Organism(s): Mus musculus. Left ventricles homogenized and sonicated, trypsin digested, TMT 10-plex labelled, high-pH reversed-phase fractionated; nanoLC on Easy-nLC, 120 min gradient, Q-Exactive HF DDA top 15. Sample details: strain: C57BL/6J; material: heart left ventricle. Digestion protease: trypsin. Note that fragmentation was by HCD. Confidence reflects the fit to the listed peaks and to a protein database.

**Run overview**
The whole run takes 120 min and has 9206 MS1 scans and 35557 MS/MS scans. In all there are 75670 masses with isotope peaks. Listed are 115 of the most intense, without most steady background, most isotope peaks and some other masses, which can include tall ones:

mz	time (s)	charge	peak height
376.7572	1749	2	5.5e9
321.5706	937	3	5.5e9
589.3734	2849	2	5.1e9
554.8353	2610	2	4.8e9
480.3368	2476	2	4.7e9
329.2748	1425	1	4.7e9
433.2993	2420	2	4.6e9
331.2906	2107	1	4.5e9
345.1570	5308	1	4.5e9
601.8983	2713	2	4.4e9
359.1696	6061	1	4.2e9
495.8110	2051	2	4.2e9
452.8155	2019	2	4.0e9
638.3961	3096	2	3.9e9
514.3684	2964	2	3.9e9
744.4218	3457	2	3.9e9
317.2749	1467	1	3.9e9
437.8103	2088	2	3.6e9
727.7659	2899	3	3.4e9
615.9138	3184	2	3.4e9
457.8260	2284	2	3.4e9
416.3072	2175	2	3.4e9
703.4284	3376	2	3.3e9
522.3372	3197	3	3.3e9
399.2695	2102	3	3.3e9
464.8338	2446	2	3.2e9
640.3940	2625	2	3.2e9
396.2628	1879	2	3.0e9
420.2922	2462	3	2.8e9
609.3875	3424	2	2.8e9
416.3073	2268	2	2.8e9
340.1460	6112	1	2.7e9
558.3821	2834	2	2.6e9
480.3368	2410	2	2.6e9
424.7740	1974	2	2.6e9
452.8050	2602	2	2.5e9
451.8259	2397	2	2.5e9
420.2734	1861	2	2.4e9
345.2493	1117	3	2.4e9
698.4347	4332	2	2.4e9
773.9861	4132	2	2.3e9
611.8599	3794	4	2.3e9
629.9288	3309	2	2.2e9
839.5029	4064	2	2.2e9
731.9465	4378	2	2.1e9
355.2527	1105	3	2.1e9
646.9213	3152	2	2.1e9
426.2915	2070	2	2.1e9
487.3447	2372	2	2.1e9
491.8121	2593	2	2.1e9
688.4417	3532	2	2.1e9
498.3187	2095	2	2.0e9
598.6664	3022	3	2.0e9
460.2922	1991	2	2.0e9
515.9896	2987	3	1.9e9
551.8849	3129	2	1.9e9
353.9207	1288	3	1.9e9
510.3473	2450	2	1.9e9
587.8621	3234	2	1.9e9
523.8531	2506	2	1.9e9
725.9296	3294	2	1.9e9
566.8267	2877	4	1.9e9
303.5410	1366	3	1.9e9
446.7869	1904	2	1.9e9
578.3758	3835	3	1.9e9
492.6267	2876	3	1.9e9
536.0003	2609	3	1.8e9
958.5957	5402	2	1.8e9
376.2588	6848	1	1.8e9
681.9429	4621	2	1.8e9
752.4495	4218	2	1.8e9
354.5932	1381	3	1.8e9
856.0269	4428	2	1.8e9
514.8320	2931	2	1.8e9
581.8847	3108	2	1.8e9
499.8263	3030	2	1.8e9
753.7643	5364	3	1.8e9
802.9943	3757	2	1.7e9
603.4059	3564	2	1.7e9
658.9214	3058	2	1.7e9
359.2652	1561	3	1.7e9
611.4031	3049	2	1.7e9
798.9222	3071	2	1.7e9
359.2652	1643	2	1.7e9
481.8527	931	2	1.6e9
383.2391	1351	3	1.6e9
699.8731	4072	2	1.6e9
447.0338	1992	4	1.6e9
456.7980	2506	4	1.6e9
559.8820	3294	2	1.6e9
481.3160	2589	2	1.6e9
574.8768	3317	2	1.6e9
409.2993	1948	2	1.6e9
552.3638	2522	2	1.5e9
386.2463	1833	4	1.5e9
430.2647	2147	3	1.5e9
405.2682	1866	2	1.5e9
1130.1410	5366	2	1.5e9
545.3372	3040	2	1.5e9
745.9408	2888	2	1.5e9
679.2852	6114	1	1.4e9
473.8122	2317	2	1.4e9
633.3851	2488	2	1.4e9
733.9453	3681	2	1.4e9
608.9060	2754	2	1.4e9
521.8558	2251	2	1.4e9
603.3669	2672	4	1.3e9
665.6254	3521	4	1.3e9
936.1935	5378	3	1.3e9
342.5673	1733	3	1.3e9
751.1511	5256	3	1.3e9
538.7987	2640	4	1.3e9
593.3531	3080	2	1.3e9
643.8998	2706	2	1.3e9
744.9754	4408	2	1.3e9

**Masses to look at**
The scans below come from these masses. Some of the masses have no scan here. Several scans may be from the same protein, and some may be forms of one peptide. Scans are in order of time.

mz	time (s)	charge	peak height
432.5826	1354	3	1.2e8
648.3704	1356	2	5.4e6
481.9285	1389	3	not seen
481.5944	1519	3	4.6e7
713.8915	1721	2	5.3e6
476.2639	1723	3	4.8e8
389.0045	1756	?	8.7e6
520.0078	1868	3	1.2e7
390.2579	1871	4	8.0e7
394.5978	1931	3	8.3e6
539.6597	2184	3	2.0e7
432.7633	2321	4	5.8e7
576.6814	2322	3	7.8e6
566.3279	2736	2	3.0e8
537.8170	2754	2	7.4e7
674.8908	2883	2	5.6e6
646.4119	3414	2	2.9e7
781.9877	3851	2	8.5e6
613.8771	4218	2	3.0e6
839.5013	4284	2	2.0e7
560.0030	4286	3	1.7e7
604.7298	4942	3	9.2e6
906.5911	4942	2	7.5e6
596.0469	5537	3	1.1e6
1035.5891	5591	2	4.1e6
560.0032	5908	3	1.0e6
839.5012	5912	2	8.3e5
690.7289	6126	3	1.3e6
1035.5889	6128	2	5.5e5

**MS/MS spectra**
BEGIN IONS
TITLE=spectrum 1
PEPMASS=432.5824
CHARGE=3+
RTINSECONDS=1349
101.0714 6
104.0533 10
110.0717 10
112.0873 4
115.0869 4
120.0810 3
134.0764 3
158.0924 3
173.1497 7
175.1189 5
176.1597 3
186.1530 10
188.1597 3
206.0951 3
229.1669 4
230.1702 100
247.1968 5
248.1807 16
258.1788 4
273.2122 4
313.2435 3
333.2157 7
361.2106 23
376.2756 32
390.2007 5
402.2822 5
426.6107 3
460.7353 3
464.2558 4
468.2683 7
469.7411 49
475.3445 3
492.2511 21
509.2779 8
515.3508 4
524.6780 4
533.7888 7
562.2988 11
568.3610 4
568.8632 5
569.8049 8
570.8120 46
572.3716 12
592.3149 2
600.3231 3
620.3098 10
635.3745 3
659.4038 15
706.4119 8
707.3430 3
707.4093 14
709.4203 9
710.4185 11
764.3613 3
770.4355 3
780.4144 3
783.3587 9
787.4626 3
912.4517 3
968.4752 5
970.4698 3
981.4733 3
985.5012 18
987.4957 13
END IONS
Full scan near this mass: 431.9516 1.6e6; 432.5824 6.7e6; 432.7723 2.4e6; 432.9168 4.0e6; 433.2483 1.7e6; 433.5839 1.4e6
What each peak is: 376.2756 y1, 468.2683 y6²⁺, 361.2106 b1, 492.2511 b2, 620.3098 b3, 707.3430 b4, 764.3613 b5, 460.7353 b6²⁺, 515.3508 y2-NH3, 258.1788 y2-NH3²⁺, 572.3716 y3-NH3, 659.4038 y4-NH3, 787.4626 y5-NH3, 333.2157 a1, 464.2558 a2, 592.3149 a3, 101.0714 immonium Q, 104.0533 immonium M, 112.0873 immonium R-NH3, 230.1702 whole tag
Candidate peptides:
- [TMT6plex]-MMQSGRK[TMT6plex] (0.99)
Source protein: ADP/ATP translocase 1 (Slc25a4, P48962) (or a close relative)

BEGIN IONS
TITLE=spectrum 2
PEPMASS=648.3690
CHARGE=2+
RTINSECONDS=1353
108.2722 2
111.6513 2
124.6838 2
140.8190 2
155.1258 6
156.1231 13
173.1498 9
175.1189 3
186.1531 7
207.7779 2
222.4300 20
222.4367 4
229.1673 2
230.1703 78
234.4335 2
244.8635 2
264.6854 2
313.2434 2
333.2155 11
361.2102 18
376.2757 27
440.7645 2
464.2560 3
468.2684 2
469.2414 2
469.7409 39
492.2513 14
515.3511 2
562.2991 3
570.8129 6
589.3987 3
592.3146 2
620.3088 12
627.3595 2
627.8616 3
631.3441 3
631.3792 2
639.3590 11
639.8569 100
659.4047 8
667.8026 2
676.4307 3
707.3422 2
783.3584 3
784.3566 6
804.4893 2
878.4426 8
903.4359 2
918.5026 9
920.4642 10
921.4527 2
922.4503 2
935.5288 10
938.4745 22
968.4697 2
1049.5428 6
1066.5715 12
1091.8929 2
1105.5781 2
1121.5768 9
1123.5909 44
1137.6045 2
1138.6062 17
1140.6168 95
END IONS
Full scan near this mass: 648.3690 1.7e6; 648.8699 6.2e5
Same neutral mass as scan 1, at another charge and at about the same time. Shared peaks include scan 1's b1, b2, b3, b4, y1 and y6²⁺.
What each peak is: 376.2757 y1, 589.3987 y3, 676.4307 y4, 804.4893 y5, 935.5288 y6, 468.2684 y6²⁺, 361.2102 b1, 492.2513 b2, 620.3088 b3, 707.3422 b4, 920.4642 b6, 515.3511 y2-NH3, 659.4047 y4-NH3, 918.5026 y6-NH3, 903.4359 b6-NH3, 333.2155 a1, 464.2560 a2, 592.3146 a3, 639.3590 precursor-H2O²⁺, 639.8569 precursor-NH3²⁺, 230.1703 whole tag
Candidate peptides:
- [TMT6plex]-MMQSGRK[TMT6plex] (0.98)
Source protein: ADP/ATP translocase 1 (Slc25a4, P48962) (or a close relative)

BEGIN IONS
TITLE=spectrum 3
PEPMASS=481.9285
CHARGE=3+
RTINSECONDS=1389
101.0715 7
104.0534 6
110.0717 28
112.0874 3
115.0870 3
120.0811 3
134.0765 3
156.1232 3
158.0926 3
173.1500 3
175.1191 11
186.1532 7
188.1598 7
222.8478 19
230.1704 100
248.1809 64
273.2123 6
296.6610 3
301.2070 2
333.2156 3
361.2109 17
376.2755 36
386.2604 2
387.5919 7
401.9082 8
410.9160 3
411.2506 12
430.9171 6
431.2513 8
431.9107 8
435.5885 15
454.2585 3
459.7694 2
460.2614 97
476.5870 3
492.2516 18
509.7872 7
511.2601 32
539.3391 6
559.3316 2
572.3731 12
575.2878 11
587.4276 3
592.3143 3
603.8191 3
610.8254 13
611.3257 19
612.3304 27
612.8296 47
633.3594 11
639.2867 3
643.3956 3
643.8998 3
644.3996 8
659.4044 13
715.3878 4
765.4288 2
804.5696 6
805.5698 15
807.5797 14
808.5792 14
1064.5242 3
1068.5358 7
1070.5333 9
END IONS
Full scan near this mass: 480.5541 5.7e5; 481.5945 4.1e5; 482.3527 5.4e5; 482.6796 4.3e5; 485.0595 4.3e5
What each peak is: 376.2755 y1, 361.2109 b1, 492.2516 b2, 639.2867 b3, 572.3731 y3-NH3, 659.4044 y4-NH3, 575.2878 b3-CH4SO, 333.2156 a1, 460.2614 precursor-CH4SO³⁺, 101.0715 immonium Q, 104.0534 immonium M, 112.0874 immonium R-NH3, 230.1704 whole tag
Candidate peptides:
- [TMT6plex]-MMM[Oxidation]QSGRK[TMT6plex] at M+1 (0.40)
- none of these (0.60)
Source protein: ADP/ATP translocase 1 (Slc25a4, P48962) (or a close relative), if the peptide is right

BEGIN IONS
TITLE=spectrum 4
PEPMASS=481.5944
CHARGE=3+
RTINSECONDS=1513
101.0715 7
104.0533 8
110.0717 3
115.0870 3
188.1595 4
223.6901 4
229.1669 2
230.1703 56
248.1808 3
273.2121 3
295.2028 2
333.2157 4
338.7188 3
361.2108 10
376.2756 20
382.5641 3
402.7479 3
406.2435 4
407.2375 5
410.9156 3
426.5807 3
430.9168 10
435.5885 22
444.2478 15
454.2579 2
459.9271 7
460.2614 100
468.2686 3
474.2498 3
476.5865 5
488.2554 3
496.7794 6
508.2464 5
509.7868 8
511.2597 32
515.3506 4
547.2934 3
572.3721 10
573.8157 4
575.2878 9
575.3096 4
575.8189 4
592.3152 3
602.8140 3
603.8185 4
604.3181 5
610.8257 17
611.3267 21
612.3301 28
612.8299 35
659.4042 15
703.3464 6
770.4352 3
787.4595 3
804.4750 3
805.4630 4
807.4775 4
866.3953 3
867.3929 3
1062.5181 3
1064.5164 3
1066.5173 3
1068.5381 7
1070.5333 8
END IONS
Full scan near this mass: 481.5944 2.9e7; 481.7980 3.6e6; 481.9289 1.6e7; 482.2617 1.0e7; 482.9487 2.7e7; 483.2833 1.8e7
Against scan 1, the neutral mass is about 147.04 Da heavier. Recurring here: that scan's b1, y1 and y6²⁺.
What each peak is: 376.2756 y1, 295.2028 y3²⁺, 338.7188 y4²⁺, 402.7479 y5²⁺, 468.2686 y6²⁺, 361.2108 b1, 508.2464 b2, 515.3506 y2-NH3, 572.3721 y3-NH3, 659.4042 y4-NH3, 787.4595 y5-NH3, 444.2478 b2-CH4SO, 575.2878 b3-CH4SO, 703.3464 b4-CH4SO, 333.2157 a1, 460.2614 precursor-CH4SO³⁺, 101.0715 immonium Q, 104.0533 immonium M, 230.1703 whole tag
Candidate peptides:
- [TMT6plex]-MM[Oxidation]MQSGRK[TMT6plex] (0.95)
Source protein: ADP/ATP translocase 1 (Slc25a4, P48962) (or a close relative)

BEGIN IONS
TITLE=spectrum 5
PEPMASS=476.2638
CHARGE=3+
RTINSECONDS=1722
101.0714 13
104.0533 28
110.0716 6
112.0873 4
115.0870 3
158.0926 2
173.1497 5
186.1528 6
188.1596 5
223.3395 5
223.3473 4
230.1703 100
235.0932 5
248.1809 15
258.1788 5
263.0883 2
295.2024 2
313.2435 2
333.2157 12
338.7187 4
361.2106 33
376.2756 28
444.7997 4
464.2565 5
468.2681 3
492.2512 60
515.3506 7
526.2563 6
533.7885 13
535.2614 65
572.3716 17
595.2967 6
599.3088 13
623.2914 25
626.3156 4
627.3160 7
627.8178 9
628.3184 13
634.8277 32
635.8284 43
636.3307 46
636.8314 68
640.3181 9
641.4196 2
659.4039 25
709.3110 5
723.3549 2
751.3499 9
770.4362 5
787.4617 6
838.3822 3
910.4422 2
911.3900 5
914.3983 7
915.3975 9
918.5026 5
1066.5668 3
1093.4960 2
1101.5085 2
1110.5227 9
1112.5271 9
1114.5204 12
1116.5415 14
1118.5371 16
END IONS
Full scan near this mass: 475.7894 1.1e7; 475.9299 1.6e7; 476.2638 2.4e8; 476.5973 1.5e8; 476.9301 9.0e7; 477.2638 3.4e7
Compared with scan 4, the neutral mass is about 15.99 Da lighter. The peaks in common include that scan's b1, y1, y3²⁺, y4²⁺ and y6²⁺. Moved by the same mass: that scan's b2 to 492.2512.
What each peak is: 376.2756 y1, 295.2024 y3²⁺, 338.7187 y4²⁺, 468.2681 y6²⁺, 1066.5668 y7, 533.7885 y7²⁺, 361.2106 b1, 492.2512 b2, 623.2914 b3, 751.3499 b4, 838.3822 b5, 526.2563 b7²⁺, 515.3506 y2-NH3, 258.1788 y2-NH3²⁺, 572.3716 y3-NH3, 659.4039 y4-NH3, 787.4617 y5-NH3, 918.5026 y6-NH3, 333.2157 a1, 464.2565 a2, 595.2967 a3, 723.3549 a4, 101.0714 immonium Q, 104.0533 immonium M, 112.0873 immonium R-NH3, 230.1703 whole tag
Candidate peptides:
- [TMT6plex]-MMMQSGRK[TMT6plex] (0.99)
Source protein: ADP/ATP translocase 1 (Slc25a4, P48962) (or a close relative)

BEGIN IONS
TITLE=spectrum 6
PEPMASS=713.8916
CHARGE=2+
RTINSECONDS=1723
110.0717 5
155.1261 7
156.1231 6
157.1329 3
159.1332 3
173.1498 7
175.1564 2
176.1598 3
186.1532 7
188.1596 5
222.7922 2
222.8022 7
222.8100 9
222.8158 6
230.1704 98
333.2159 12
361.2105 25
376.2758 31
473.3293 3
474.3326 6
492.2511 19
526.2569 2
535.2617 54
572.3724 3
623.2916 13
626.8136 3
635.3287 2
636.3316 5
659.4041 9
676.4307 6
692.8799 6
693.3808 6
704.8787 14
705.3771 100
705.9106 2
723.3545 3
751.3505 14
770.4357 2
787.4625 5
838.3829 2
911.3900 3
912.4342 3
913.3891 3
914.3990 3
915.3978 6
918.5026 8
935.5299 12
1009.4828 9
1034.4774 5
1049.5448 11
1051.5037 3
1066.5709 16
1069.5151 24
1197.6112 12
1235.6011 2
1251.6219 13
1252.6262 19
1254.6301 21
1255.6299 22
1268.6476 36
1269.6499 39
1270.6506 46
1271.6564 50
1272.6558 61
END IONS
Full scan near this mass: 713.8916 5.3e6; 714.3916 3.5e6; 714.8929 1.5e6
The same neutral mass as scan 5, in a different charge state and at about the same time. The peaks in common include scan 5's b1, b2, b3, b4, b5, b7²⁺, y1 and y7.
What each peak is: 376.2758 y1, 676.4307 y4, 935.5299 y6, 1066.5709 y7, 361.2105 b1, 492.2511 b2, 623.2916 b3, 751.3505 b4, 838.3829 b5, 1051.5037 b7, 526.2569 b7²⁺, 572.3724 y3-NH3, 659.4041 y4-NH3, 787.4625 y5-NH3, 918.5026 y6-NH3, 1049.5448 y7-NH3, 1034.4774 b7-NH3, 333.2159 a1, 723.3545 a4, 704.8787 precursor-H2O²⁺, 705.3771 precursor-NH3²⁺, 230.1704 whole tag
Candidate peptides:
- [TMT6plex]-MMMQSGRK[TMT6plex] (0.99)
Source protein: ADP/ATP translocase 1 (Slc25a4, P48962) (or a close relative)

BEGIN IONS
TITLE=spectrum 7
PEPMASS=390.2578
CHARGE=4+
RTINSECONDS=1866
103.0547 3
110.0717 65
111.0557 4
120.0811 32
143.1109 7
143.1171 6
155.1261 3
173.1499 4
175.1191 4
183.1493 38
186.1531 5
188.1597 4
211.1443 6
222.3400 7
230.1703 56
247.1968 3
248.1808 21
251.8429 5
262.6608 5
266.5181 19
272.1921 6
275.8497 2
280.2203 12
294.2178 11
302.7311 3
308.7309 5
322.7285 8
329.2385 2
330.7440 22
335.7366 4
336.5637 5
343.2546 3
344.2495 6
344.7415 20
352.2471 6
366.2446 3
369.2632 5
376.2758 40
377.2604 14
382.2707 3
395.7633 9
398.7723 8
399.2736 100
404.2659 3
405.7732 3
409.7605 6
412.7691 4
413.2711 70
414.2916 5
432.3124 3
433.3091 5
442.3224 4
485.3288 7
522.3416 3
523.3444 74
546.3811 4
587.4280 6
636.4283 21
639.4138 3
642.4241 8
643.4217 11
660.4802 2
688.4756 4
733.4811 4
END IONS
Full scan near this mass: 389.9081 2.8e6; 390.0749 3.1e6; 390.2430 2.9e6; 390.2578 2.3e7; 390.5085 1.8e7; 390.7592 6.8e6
What each peak is: 376.2758 y1, 523.3444 y2, 636.4283 y3, 733.4811 y4, 587.4280 b1, 294.2178 b1²⁺, 688.4756 b2, 344.7415 b2²⁺, 413.2711 b3²⁺, 275.8497 b3³⁺, 335.7366 b2-H2O²⁺, 404.2659 b3-H2O²⁺, 660.4802 a2, 183.1493 internal PL-CO, 211.1443 internal PL, 110.0717 immonium H, 120.0811 immonium F, 230.1703 whole tag
Candidate peptides:
- [TMT6plex]-K[TMT6plex]THPLFK[TMT6plex] (0.98)
Source protein: Cytochrome b (Mt-Cyb, P00158)

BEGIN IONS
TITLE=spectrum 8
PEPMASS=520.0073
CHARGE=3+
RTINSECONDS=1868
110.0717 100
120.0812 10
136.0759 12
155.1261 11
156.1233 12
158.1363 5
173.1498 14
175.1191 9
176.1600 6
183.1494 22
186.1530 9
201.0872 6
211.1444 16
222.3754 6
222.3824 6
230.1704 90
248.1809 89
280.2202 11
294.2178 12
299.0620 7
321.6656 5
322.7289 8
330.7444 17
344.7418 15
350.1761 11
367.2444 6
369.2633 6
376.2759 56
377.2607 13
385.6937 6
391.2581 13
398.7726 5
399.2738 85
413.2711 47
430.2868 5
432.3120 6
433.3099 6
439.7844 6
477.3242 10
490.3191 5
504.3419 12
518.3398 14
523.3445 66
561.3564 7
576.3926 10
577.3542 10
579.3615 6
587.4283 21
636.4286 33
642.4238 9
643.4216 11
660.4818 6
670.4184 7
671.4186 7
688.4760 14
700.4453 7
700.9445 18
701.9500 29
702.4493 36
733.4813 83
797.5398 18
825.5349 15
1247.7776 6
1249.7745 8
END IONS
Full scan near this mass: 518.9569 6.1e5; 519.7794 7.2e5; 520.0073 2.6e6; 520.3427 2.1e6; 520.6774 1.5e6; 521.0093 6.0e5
The same neutral mass as scan 7, in a different charge state and at about the same time. Shared peaks include scan 7's b1²⁺, b2, b2²⁺, b3²⁺, y1, y2, y3 and y4.
What each peak is: 376.2759 y1, 523.3445 y2, 636.4286 y3, 733.4813 y4, 367.2444 y4²⁺, 587.4283 b1, 294.2178 b1²⁺, 688.4760 b2, 344.7418 b2²⁺, 825.5349 b3, 413.2711 b3²⁺, 518.3398 b5²⁺, 660.4818 a2, 797.5398 a3, 183.1494 internal PL-CO, 211.1444 internal PL, 110.0717 immonium H, 120.0812 immonium F, 230.1704 whole tag
Candidate peptides:
- [TMT6plex]-K[TMT6plex]THPLFK[TMT6plex] (0.99)
Source protein: Cytochrome b (Mt-Cyb, P00158)

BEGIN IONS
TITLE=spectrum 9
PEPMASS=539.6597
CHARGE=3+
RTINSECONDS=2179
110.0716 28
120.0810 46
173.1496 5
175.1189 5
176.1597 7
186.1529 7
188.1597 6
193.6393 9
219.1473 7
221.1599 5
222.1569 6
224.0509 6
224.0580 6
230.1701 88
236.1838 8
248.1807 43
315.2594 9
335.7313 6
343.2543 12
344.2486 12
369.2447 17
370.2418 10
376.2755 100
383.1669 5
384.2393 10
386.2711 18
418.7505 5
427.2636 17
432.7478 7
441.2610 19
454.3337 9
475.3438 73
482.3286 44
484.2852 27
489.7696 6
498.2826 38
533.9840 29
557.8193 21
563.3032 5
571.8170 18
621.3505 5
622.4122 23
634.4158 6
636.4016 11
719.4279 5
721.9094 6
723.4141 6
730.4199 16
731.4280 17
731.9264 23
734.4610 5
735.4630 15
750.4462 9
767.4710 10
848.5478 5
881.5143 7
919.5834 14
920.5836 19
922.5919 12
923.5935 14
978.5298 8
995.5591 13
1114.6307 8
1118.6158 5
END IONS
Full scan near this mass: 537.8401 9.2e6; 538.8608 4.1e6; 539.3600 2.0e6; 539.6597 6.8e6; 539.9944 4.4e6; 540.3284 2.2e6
What each peak is: 376.2755 y1, 475.3438 y2, 622.4122 y3, 1118.6158 y8, 386.2711 b1, 193.6393 b1²⁺, 767.4710 b5, 384.2393 b5²⁺, 881.5143 b6, 441.2610 b6²⁺, 995.5591 b7, 498.2826 b7²⁺, 571.8170 b8²⁺, 621.3505 b9²⁺, 719.4279 y4-NH3, 482.3286 b2-NH3, 636.4016 b4-NH3, 750.4462 b5-NH3, 432.7478 b6-NH3²⁺, 978.5298 b7-NH3, 489.7696 b7-NH3²⁺, 563.3032 b8-NH3²⁺, 533.9840 precursor-NH3³⁺, 383.1669 internal PGNN, 120.0810 immonium F, 230.1701 whole tag
Candidate peptides:
- [TMT6plex]-RIPGNNNFVK[TMT6plex] (0.99)
Source protein: Glycerol kinase (Gk, Q64516)

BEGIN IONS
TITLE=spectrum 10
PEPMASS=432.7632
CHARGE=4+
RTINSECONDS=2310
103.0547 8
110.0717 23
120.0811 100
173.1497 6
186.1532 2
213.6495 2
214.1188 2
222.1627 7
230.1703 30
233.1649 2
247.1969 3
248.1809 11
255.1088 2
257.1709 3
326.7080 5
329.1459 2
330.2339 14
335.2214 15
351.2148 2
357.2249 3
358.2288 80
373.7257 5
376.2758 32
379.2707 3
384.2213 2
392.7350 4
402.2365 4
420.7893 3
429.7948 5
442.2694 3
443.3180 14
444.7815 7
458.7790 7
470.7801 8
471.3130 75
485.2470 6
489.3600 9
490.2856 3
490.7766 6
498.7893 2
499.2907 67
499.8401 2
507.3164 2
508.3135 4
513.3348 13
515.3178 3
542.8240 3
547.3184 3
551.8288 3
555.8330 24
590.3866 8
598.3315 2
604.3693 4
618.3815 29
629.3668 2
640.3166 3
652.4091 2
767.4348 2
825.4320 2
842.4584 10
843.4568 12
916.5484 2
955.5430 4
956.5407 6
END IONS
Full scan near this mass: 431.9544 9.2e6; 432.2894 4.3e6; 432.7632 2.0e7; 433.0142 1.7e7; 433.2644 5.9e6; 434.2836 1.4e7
What each peak is: 376.2758 y1, 513.3348 y2, 257.1709 y2²⁺, 335.2214 y3²⁺, 392.7350 y4²⁺, 442.2694 y5²⁺, 470.7801 y6²⁺, 499.2907 y7²⁺, 555.8330 y8²⁺, 629.3668 y9²⁺, 358.2288 b1, 471.3130 b2, 618.3815 b3, 652.4091 y3-NH3, 326.7080 y3-NH3²⁺, 767.4348 y4-NH3, 384.2213 y4-NH3²⁺, 490.2856 y7-H2O²⁺, 490.7766 y7-NH3²⁺, 547.3184 y8-NH3²⁺, 330.2339 a1, 443.3180 a2, 590.3866 a3, 214.1188 internal GGV, 329.1459 internal GGVD, 110.0717 immonium H, 120.0811 immonium F, 230.1703 whole tag
Candidate peptides:
- [TMT6plex]-QIFLGGVDRHK[TMT6plex] (0.99)
Source protein: ADP/ATP translocase 1 (Slc25a4, P48962)

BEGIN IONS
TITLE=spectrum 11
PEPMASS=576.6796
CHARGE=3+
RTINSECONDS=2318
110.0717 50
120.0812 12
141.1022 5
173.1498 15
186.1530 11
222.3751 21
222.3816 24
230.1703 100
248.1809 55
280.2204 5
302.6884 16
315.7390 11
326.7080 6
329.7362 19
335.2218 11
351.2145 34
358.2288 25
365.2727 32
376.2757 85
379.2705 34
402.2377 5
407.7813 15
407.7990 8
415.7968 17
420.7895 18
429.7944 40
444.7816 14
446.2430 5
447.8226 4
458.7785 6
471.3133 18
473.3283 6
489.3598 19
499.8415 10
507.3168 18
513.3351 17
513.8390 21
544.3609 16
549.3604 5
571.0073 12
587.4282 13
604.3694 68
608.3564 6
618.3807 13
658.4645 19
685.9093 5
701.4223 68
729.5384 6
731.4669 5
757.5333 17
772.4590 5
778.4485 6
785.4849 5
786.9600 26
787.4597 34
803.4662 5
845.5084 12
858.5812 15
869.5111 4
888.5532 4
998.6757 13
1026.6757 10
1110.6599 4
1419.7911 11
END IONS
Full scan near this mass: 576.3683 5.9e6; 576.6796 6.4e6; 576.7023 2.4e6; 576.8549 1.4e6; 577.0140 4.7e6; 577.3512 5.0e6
Same neutral mass as scan 10, in a different charge state and at about the same time. The peaks in common include scan 10's b1, b2, b3, y1, y2 and y3²⁺.
What each peak is: 376.2757 y1, 513.3351 y2, 335.2218 y3²⁺, 1110.6599 y8, 685.9093 y10²⁺, 358.2288 b1, 471.3133 b2, 618.3807 b3, 731.4669 b4, 845.5084 b6, 608.3564 b9²⁺, 326.7080 y3-NH3²⁺, 571.0073 precursor-NH3³⁺, 110.0717 immonium H, 120.0812 immonium F, 230.1703 whole tag
Candidate peptides:
- [TMT6plex]-QIFLGGVDRHK[TMT6plex] (0.90)
Source protein: ADP/ATP translocase 1 (Slc25a4, P48962)
Likely interfering peptide: [TMT6plex]-K[TMT6plex]AVTPAPPMK[TMT6plex] [z=3] - 507.3168 y2, 604.3694 y3, 658.4645 b2, 701.4223 y4, 757.5333 b3, 772.4590 y5, 858.5812 b4, 869.5111 y6, 1026.6757 b6

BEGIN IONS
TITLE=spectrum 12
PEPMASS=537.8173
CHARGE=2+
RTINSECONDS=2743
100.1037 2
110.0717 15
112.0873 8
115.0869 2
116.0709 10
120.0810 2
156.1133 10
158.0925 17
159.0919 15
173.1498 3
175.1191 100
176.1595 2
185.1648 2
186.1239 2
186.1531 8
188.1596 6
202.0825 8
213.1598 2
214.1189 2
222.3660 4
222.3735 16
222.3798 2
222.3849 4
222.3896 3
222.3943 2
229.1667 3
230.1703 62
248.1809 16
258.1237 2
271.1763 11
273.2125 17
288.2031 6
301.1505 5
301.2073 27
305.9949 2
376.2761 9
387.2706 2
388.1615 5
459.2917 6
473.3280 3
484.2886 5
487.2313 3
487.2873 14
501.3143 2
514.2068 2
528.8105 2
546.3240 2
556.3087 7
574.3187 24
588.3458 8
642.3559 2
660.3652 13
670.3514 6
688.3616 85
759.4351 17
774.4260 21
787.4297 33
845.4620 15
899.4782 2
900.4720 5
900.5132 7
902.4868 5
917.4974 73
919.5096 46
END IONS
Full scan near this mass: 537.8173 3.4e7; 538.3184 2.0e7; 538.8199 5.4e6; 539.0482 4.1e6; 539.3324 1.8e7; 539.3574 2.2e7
What each peak is: 175.1191 y1, 288.2031 y2, 387.2706 y3, 501.3143 y4, 588.3458 y5, 774.4260 y6, 301.2073 b1, 487.2873 b2, 574.3187 b3, 688.3616 b4, 787.4297 b5, 900.5132 b6, 158.0925 y1-NH3, 271.1763 y2-NH3, 484.2886 y4-NH3, 556.3087 b3-H2O, 670.3514 b4-H2O, 273.2125 a1, 459.2917 a2, 546.3240 a3, 660.3652 a4, 759.4351 a5, 528.8105 precursor-H2O²⁺, 185.1648 internal VL-CO, 186.1239 internal NV-CO, 202.0825 internal SN, 213.1598 internal VL, 214.1189 internal NV, 301.1505 internal SNV, 388.1615 internal WSN, 487.2313 internal WSNV, 112.0873 immonium R-NH3, 159.0919 immonium W, 230.1703 whole tag
Candidate peptides:
- [TMT6plex]-AWSNVLR (0.99)
Source protein: ADP/ATP translocase 1 (Slc25a4, P48962) (or a close relative)

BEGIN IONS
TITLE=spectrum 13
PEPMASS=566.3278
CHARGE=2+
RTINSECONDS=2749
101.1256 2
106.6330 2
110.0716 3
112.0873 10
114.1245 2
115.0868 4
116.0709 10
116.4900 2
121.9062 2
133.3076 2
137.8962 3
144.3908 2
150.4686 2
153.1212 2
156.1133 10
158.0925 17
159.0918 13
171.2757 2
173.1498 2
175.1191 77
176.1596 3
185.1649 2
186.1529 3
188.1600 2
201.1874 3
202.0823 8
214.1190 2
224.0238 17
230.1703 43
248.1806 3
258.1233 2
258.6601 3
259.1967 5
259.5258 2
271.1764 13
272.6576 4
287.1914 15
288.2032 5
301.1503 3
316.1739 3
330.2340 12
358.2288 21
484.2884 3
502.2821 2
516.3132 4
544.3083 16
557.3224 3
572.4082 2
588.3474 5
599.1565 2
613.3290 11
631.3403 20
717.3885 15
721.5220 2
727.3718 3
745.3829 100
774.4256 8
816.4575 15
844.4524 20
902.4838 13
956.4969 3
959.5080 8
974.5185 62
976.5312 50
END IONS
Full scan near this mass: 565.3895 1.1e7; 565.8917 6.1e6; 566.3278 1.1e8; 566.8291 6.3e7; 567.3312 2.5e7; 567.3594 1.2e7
Compared with scan 12, the neutral mass is about 57.02 Da heavier. Shared peaks include that scan's y1, y2, y5 and y6. Shifted by that mass: that scan's b1 to 358.2288 (b2 here), b2 to 544.3083 (b3 here), b3 to 631.3403 (b4 here), b4 to 745.3829 (b5 here), b5 to 844.4524 (b6 here).
What each peak is: 175.1191 y1, 288.2032 y2, 588.3474 y5, 774.4256 y6, 287.1914 b1, 358.2288 b2, 544.3083 b3, 631.3403 b4, 745.3829 b5, 844.4524 b6, 158.0925 y1-NH3, 271.1764 y2-NH3, 484.2884 y4-NH3, 613.3290 b4-H2O, 727.3718 b5-H2O, 259.1967 a1, 330.2340 a2, 516.3132 a3, 717.3885 a5, 816.4575 a6, 557.3224 precursor-H2O²⁺, 202.0823 internal SN, 214.1190 internal NV, 258.1233 internal AW, 301.1503 internal SNV, 112.0873 immonium R-NH3, 159.0918 immonium W, 230.1703 whole tag
Candidate peptides:
- [TMT6plex]-GAWSNVLR (0.99)
Source protein: ADP/ATP translocase 1 (Slc25a4, P48962) (or a close relative)

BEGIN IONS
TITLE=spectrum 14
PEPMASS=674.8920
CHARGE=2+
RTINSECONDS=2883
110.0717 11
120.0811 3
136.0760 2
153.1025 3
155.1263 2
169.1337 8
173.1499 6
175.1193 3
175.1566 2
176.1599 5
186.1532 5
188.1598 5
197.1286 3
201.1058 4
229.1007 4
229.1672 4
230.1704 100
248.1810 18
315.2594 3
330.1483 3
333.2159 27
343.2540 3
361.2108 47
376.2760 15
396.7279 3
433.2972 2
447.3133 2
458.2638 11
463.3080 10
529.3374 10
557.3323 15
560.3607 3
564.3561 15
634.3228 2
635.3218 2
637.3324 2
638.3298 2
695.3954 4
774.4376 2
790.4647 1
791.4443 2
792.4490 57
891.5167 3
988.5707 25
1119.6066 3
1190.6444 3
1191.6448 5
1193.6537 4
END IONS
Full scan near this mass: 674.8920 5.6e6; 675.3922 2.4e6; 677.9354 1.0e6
What each peak is: 376.2760 y1, 463.3080 y2, 564.3561 y3, 695.3954 y4, 792.4490 y5, 396.7279 y5²⁺, 891.5167 y6, 988.5707 y7, 361.2108 b1, 458.2638 b2, 557.3323 b3, 774.4376 y5-H2O, 333.2159 a1, 529.3374 a3, 169.1337 internal PV-CO, 197.1286 internal PV, 201.1058 internal PM-CO, 229.1007 internal PM, 330.1483 internal PMT, 230.1704 whole tag
Candidate peptides:
- [TMT6plex]-MPVPMTSK[TMT6plex] (0.99)
Source protein: Sickle tail protein (Skt, A2AQ25)

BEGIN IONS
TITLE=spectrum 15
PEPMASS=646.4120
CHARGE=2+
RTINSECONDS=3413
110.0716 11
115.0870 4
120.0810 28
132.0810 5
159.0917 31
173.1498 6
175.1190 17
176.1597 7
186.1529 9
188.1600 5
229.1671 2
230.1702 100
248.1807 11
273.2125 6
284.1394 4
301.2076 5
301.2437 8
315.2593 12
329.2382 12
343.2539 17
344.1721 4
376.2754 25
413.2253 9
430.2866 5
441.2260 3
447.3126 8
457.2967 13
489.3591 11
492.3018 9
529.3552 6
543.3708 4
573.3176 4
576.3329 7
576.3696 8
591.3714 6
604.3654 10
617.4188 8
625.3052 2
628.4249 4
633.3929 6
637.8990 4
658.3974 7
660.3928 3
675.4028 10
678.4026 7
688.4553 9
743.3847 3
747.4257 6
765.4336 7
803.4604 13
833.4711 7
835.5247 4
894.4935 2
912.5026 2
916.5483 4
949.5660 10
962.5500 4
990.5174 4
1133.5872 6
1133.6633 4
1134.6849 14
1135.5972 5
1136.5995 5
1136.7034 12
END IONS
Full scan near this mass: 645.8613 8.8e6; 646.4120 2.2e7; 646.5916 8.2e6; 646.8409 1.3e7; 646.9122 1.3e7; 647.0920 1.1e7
What each peak is: 376.2754 y1, 489.3591 y2, 617.4188 y3, 688.4553 y4, 835.5247 y5, 949.5660 y6, 343.2539 b1, 457.2967 b2, 604.3654 b3, 675.4028 b4, 803.4604 b5, 916.5483 b6, 315.2593 a1, 576.3696 a3, 637.8990 precursor-NH3²⁺, 120.0810 immonium F, 230.1702 whole tag
Candidate peptides:
- [TMT6plex]-LNFAQLK[TMT6plex] (0.99)
Source protein: Medium-chain acyl-CoA ligase ACSF2, mitochondrial (Acsf2, Q8VCW8)
Likely interfering peptide: [TMT6plex]-VYVSSFWPQDYK[TMT6plex]PDTHR [z=4] - 175.1190 y1, 413.2253 y3, 492.3018 b2, 591.3714 b3, 625.3052 y5, 678.4026 b4, 765.4336 b5, 912.5026 b6

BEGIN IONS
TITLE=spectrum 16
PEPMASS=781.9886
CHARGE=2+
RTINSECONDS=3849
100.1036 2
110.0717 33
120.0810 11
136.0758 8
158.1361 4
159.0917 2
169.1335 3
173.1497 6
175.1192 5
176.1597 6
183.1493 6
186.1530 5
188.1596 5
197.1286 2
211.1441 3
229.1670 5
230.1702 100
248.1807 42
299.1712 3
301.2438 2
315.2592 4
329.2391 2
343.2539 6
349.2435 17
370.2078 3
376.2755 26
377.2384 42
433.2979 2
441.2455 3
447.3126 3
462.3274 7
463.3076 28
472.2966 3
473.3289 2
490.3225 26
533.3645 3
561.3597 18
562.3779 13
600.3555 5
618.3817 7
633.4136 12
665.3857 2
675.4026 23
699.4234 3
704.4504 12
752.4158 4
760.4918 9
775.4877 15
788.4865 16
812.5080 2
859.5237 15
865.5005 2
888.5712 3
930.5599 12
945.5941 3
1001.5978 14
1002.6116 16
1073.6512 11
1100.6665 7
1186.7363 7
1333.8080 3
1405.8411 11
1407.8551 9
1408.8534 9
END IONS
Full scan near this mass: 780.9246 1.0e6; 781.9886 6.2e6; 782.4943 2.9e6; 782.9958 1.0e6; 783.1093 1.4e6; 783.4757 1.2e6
What each peak is: 376.2755 y1, 463.3076 y2, 562.3779 y3, 633.4136 y4, 704.4504 y5, 775.4877 y6, 888.5712 y7, 945.5941 y8, 1002.6116 y9, 1073.6512 y10, 1186.7363 y11, 377.2384 b1, 490.3225 b2, 561.3597 b3, 618.3817 b4, 675.4026 b5, 788.4865 b6, 859.5237 b7, 930.5599 b8, 1001.5978 b9, 1100.6665 b10, 349.2435 a1, 462.3274 a2, 533.3645 a3, 760.4918 a6, 299.1712 internal LAGG, 120.0810 immonium F, 230.1702 whole tag
Candidate peptides:
- [TMT6plex]-FLAGGIAAAVSK[TMT6plex] (0.99)
Source protein: ADP/ATP translocase 1 (Slc25a4, P48962)

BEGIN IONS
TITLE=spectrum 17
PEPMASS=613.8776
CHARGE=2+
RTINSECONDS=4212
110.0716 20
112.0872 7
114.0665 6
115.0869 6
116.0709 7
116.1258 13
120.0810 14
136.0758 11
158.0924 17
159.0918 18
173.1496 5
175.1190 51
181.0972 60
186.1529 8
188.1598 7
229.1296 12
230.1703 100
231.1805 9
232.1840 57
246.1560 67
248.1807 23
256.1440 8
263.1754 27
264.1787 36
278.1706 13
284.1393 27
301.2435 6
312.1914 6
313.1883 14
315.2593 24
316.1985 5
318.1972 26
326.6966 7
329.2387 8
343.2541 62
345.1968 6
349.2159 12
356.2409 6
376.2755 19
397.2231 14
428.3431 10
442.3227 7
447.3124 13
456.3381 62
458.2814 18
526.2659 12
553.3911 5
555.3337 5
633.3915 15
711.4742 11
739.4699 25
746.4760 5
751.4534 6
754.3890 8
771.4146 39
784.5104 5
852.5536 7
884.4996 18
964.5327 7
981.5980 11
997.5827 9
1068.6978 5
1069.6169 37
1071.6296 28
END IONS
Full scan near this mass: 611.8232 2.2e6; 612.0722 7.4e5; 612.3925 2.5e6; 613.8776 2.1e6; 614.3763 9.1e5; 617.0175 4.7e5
What each peak is: 175.1190 y1, 246.1560 y2, 771.4146 y6, 884.4996 y7, 343.2541 b1, 456.3381 b2, 553.3911 b3, 739.4699 b4, 852.5536 b5, 981.5980 b6, 158.0924 y1-NH3, 229.1296 y2-NH3, 754.3890 y6-NH3, 315.2593 a1, 428.3431 a2, 711.4742 a4, 397.2231 internal LPW, 526.2659 internal PWLE, 112.0872 immonium R-NH3, 159.0918 immonium W, 230.1703 whole tag
Candidate peptides:
- [TMT6plex]-LLPWLEAR (0.99)
Source protein: Clathrin heavy chain 1 (Cltc, Q68FD5)

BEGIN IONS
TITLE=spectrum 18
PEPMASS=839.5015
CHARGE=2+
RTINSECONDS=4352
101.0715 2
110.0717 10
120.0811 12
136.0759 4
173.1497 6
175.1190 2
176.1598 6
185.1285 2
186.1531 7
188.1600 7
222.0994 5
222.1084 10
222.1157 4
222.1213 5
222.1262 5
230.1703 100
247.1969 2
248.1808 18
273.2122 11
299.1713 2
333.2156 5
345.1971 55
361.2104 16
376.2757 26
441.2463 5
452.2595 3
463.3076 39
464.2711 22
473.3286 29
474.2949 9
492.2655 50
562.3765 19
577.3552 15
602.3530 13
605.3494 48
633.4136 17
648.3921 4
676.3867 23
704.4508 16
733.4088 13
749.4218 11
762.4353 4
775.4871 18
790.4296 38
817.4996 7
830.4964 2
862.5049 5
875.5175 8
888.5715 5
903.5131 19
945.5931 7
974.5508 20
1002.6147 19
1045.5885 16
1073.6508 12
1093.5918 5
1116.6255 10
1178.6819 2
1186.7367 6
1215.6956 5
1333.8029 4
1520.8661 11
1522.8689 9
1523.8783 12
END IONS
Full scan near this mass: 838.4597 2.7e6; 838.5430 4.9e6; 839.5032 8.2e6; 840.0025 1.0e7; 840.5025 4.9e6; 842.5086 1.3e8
Relative to scan 16, the neutral mass is about 115.03 Da heavier. Shared peaks include scan 16's y4, y5, y6, y7, y8, y9, y10 and y11. Shifted by that mass: that scan's b1 to 492.2655 (b2 here), b2 to 605.3494 (b3 here), b3 to 676.3867 (b4 here), b4 to 733.4088 (b5 here), b5 to 790.4296 (b6 here).
What each peak is: 376.2757 y1, 463.3076 y2, 562.3765 y3, 633.4136 y4, 704.4508 y5, 775.4871 y6, 888.5715 y7, 945.5931 y8, 1002.6147 y9, 1073.6508 y10, 1186.7367 y11, 1333.8029 y12, 345.1971 b1, 492.2655 b2, 605.3494 b3, 676.3867 b4, 733.4088 b5, 790.4296 b6, 903.5131 b7, 974.5508 b8, 1045.5885 b9, 1116.6255 b10, 1215.6956 b11, 464.2711 a2, 577.3552 a3, 648.3921 a4, 762.4353 a6, 875.5175 a7, 830.4964 precursor-H2O²⁺, 185.1285 internal LA, 299.1713 internal LAGG, 120.0811 immonium F, 230.1703 whole tag
Candidate peptides:
- [TMT6plex]-DFLAGGIAAAVSK[TMT6plex] (0.99)
Source protein: ADP/ATP translocase 1 (Slc25a4, P48962)

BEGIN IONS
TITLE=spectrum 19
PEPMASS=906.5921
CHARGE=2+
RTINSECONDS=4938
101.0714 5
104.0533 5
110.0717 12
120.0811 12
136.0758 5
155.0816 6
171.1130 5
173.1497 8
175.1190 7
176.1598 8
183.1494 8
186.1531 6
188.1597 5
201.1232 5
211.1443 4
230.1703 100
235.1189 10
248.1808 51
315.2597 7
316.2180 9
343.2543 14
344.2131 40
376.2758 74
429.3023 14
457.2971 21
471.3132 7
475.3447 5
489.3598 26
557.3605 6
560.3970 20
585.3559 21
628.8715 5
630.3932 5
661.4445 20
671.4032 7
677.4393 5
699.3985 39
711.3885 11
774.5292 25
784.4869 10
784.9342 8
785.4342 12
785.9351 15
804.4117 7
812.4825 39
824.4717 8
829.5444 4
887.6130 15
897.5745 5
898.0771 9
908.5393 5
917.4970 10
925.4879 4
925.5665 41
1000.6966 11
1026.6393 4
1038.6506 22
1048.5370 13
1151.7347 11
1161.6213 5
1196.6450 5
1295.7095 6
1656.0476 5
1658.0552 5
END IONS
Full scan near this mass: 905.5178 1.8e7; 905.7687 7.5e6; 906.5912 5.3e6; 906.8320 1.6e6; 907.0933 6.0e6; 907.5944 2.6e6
What each peak is: 376.2758 y1, 489.3598 y2, 560.3970 y3, 661.4445 y4, 774.5292 y5, 887.6130 y6, 1000.6966 y7, 344.2131 b1, 457.2971 b2, 585.3559 b3, 699.3985 b4, 812.4825 b5, 925.5665 b6, 1038.6506 b7, 1151.7347 b8, 908.5393 b6-NH3, 316.2180 a1, 429.3023 a2, 557.3605 a3, 671.4032 a4, 784.4869 a5, 897.5745 a6, 898.0771 precursor-NH3²⁺, 101.0714 immonium Q, 230.1703 whole tag
Candidate peptides:
- [TMT6plex]-NLQNLLILTAIK[TMT6plex] (0.99)
Source protein: Clathrin heavy chain 1 (Cltc, Q68FD5)

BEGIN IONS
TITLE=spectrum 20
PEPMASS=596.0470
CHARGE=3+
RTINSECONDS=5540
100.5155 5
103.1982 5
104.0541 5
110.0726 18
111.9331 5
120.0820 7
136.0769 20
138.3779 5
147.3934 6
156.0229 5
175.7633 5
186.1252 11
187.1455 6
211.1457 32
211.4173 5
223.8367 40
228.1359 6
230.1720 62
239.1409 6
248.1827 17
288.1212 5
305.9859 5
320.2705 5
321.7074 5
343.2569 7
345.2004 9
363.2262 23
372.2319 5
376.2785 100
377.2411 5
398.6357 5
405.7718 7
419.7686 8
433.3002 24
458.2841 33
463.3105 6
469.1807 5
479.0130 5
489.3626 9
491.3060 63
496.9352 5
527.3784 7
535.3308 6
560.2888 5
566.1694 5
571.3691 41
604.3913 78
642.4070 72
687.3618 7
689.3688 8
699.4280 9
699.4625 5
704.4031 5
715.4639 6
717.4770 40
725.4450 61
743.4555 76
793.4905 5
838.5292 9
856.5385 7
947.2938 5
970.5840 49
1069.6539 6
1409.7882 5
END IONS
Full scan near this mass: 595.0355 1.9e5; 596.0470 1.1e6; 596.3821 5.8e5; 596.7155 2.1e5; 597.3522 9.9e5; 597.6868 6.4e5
What each peak is: 376.2785 y1, 491.3060 y2, 604.3913 y3, 717.4770 y4, 345.2004 b1, 458.2841 b2, 571.3691 b3, 642.4070 b4, 743.4555 b5, 856.5385 b6, 970.5840 b7, 1069.6539 b8, 699.4625 y4-H2O, 725.4450 b5-H2O, 838.5292 b6-H2O, 715.4639 a5, 228.1359 internal IN, 230.1720 whole tag
Candidate peptides:
- [TMT6plex]-DILATINVILDK[TMT6plex] (0.90)
Source protein: Adhesion G protein-coupled receptor F5 (Adgrf5, G5E8Q8)

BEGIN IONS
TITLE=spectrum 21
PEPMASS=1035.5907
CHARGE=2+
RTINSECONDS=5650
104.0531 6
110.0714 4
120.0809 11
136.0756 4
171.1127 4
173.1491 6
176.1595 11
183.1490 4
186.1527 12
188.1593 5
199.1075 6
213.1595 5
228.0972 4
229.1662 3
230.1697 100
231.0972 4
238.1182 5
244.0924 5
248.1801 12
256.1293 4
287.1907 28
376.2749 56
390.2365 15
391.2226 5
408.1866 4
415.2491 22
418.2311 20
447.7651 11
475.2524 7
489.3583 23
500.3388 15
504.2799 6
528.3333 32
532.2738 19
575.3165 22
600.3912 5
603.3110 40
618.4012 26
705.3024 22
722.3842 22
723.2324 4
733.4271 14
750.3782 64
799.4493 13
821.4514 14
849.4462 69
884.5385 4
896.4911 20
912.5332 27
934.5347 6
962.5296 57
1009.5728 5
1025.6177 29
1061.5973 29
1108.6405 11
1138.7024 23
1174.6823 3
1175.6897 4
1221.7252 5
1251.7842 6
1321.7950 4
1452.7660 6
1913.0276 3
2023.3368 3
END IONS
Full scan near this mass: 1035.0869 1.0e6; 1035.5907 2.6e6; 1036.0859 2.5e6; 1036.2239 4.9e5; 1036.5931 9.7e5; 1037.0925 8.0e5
What each peak is: 376.2749 y1, 489.3583 y2, 618.4012 y3, 733.4271 y4, 896.4911 y5, 1009.5728 y6, 1108.6405 y7, 1221.7252 y8, 287.1907 b1, 418.2311 b2, 475.2524 b3, 532.2738 b4, 603.3110 b5, 750.3782 b6, 849.4462 b7, 962.5296 b8, 1061.5973 b9, 1174.6823 b10, 1452.7660 b12, 600.3912 y3-H2O, 390.2365 a2, 504.2799 a4, 575.3165 a5, 722.3842 a6, 821.4514 a7, 934.5347 a8, 213.1595 internal VL, 104.0531 immonium M, 120.0809 immonium F, 136.0756 immonium Y, 230.1697 whole tag, 1175.6897 b10 13C
Candidate peptides:
- [TMT6plex]-GMGGAFVLVLYDEIK[TMT6plex] (0.99)
Source protein: ADP/ATP translocase 1 (Slc25a4, P48962) (or a close relative)

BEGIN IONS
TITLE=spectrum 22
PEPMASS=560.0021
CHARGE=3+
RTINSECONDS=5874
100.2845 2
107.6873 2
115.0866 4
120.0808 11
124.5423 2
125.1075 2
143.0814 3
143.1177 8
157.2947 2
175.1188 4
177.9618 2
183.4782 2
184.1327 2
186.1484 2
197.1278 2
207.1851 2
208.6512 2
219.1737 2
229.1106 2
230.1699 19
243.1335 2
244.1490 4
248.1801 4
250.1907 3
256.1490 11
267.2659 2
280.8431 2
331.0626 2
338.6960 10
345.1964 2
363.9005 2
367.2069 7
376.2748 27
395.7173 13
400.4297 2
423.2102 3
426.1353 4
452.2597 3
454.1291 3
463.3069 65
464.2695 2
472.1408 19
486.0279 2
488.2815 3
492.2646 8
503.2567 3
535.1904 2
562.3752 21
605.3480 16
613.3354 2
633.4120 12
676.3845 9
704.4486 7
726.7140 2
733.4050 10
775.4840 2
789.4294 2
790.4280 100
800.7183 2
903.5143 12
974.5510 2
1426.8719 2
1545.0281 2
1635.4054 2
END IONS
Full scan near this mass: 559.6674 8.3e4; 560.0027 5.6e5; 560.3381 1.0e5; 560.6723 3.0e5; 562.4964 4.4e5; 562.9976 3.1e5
Same neutral mass as scan 18, at another charge, but 25 min later. Shared peaks include that scan's b7, b8, y1, y2, y3, y4, y5 and y6.
What each peak is: 376.2748 y1, 463.3069 y2, 562.3752 y3, 633.4120 y4, 704.4486 y5, 775.4840 y6, 345.1964 b1, 492.2646 b2, 605.3480 b3, 676.3845 b4, 733.4050 b5, 790.4280 b6, 903.5143 b7, 974.5510 b8, 464.2695 a2, 115.0866 internal AA-CO, 143.0814 internal AA, 120.0808 immonium F, 230.1699 whole tag
Candidate peptides:
- [TMT6plex]-DFLAGGIAAAVSK[TMT6plex] (0.99)
Source protein: ADP/ATP translocase 1 (Slc25a4, P48962)

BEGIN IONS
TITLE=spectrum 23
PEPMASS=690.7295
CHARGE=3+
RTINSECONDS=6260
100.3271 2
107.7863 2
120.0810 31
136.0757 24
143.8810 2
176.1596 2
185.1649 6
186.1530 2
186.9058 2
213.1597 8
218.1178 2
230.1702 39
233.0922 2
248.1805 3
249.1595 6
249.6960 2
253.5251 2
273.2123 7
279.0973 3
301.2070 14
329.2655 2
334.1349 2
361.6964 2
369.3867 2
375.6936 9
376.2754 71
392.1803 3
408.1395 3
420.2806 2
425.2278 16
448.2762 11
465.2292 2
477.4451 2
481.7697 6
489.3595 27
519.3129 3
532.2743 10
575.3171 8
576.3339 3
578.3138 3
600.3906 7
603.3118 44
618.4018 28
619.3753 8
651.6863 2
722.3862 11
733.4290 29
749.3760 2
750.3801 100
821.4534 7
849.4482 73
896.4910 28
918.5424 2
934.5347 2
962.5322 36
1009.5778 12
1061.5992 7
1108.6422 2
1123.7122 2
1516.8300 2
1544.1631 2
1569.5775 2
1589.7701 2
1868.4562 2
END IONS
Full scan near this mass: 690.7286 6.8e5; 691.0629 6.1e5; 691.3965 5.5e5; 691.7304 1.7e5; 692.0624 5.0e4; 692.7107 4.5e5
Same neutral mass as scan 21, in a different charge state, but 10 min later. The peaks in common include scan 21's b9, y1, y2, y3, y4, y5, y6 and y7.
What each peak is: 376.2754 y1, 489.3595 y2, 618.4018 y3, 733.4290 y4, 896.4910 y5, 1009.5778 y6, 1108.6422 y7, 532.2743 b4, 603.3118 b5, 750.3801 b6, 849.4482 b7, 962.5322 b8, 1061.5992 b9, 600.3906 y3-H2O, 575.3171 a5, 722.3862 a6, 821.4534 a7, 934.5347 a8, 185.1649 internal VL-CO, 213.1597 internal VL, 279.0973 internal YD, 392.1803 internal LYD, 408.1395 internal YDE, 120.0810 immonium F, 136.0757 immonium Y, 230.1702 whole tag
Candidate peptides:
- [TMT6plex]-GMGGAFVLVLYDEIK[TMT6plex] (0.99)
Source protein: ADP/ATP translocase 1 (Slc25a4, P48962) (or a close relative)

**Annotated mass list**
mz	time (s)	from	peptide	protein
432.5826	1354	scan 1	[TMT6plex]-MMQSGRK[TMT6plex]	Slc25a4 (or a close relative)
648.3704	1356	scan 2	[TMT6plex]-MMQSGRK[TMT6plex]	Slc25a4 (or a close relative)
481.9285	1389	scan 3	[TMT6plex]-MMM[Oxidation]QSGRK[TMT6plex] at M+1 (only a guess)	Slc25a4 (or a close relative), if the peptide is right
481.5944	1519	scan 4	[TMT6plex]-MM[Oxidation]MQSGRK[TMT6plex]	Slc25a4 (or a close relative)
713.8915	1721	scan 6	[TMT6plex]-MMMQSGRK[TMT6plex]	Slc25a4 (or a close relative)
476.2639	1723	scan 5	[TMT6plex]-MMMQSGRK[TMT6plex]	Slc25a4 (or a close relative)
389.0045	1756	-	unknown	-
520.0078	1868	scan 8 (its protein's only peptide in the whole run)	[TMT6plex]-K[TMT6plex]THPLFK[TMT6plex]	Mt-Cyb (rests on one peptide)
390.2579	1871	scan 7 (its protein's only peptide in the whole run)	[TMT6plex]-K[TMT6plex]THPLFK[TMT6plex]	Mt-Cyb (rests on one peptide)
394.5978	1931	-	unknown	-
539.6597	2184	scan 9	[TMT6plex]-RIPGNNNFVK[TMT6plex]	Gk
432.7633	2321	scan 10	[TMT6plex]-QIFLGGVDRHK[TMT6plex]	Slc25a4
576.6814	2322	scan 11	[TMT6plex]-QIFLGGVDRHK[TMT6plex]	Slc25a4
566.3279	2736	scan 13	[TMT6plex]-GAWSNVLR	Slc25a4 (or a close relative)
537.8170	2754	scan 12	[TMT6plex]-AWSNVLR	Slc25a4 (or a close relative)
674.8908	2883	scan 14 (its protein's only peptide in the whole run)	[TMT6plex]-MPVPMTSK[TMT6plex]	Skt (rests on one peptide)
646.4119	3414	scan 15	[TMT6plex]-LNFAQLK[TMT6plex]	Acsf2
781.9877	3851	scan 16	[TMT6plex]-FLAGGIAAAVSK[TMT6plex]	Slc25a4
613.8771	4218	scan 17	[TMT6plex]-LLPWLEAR	Cltc
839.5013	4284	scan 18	[TMT6plex]-DFLAGGIAAAVSK[TMT6plex]	Slc25a4
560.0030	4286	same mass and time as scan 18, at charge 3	[TMT6plex]-DFLAGGIAAAVSK[TMT6plex]	Slc25a4
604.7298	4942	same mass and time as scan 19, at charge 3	[TMT6plex]-NLQNLLILTAIK[TMT6plex]	Cltc
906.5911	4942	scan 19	[TMT6plex]-NLQNLLILTAIK[TMT6plex]	Cltc
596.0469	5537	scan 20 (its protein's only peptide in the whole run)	[TMT6plex]-DILATINVILDK[TMT6plex]	Adgrf5 (rests on one peptide)
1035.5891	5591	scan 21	[TMT6plex]-GMGGAFVLVLYDEIK[TMT6plex]	Slc25a4 (or a close relative)
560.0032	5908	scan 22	[TMT6plex]-DFLAGGIAAAVSK[TMT6plex]	Slc25a4
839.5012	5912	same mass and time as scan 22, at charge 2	[TMT6plex]-DFLAGGIAAAVSK[TMT6plex]	Slc25a4
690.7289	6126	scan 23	[TMT6plex]-GMGGAFVLVLYDEIK[TMT6plex]	Slc25a4 (or a close relative)
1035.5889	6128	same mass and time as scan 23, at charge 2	[TMT6plex]-GMGGAFVLVLYDEIK[TMT6plex]	Slc25a4 (or a close relative)

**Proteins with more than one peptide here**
- Scans 1, 2, 4, 5, 6, 10, 11, 12, 13, 16, 18, 21, 22 and 23: 8 peptides of ADP/ATP translocase 1 (Slc25a4, P48962). These scans cover residues 11-23, 97-107, 238-245 and 273-295 of its 298 residues. 5 of the peptides could also come from a close relative. Scan 3 may belong here too.
- Scans 17 and 19: 2 peptides of Clathrin heavy chain 1 (Cltc, Q68FD5). These scans cover residues 858-865 and 1023-1034 of its 1675 residues.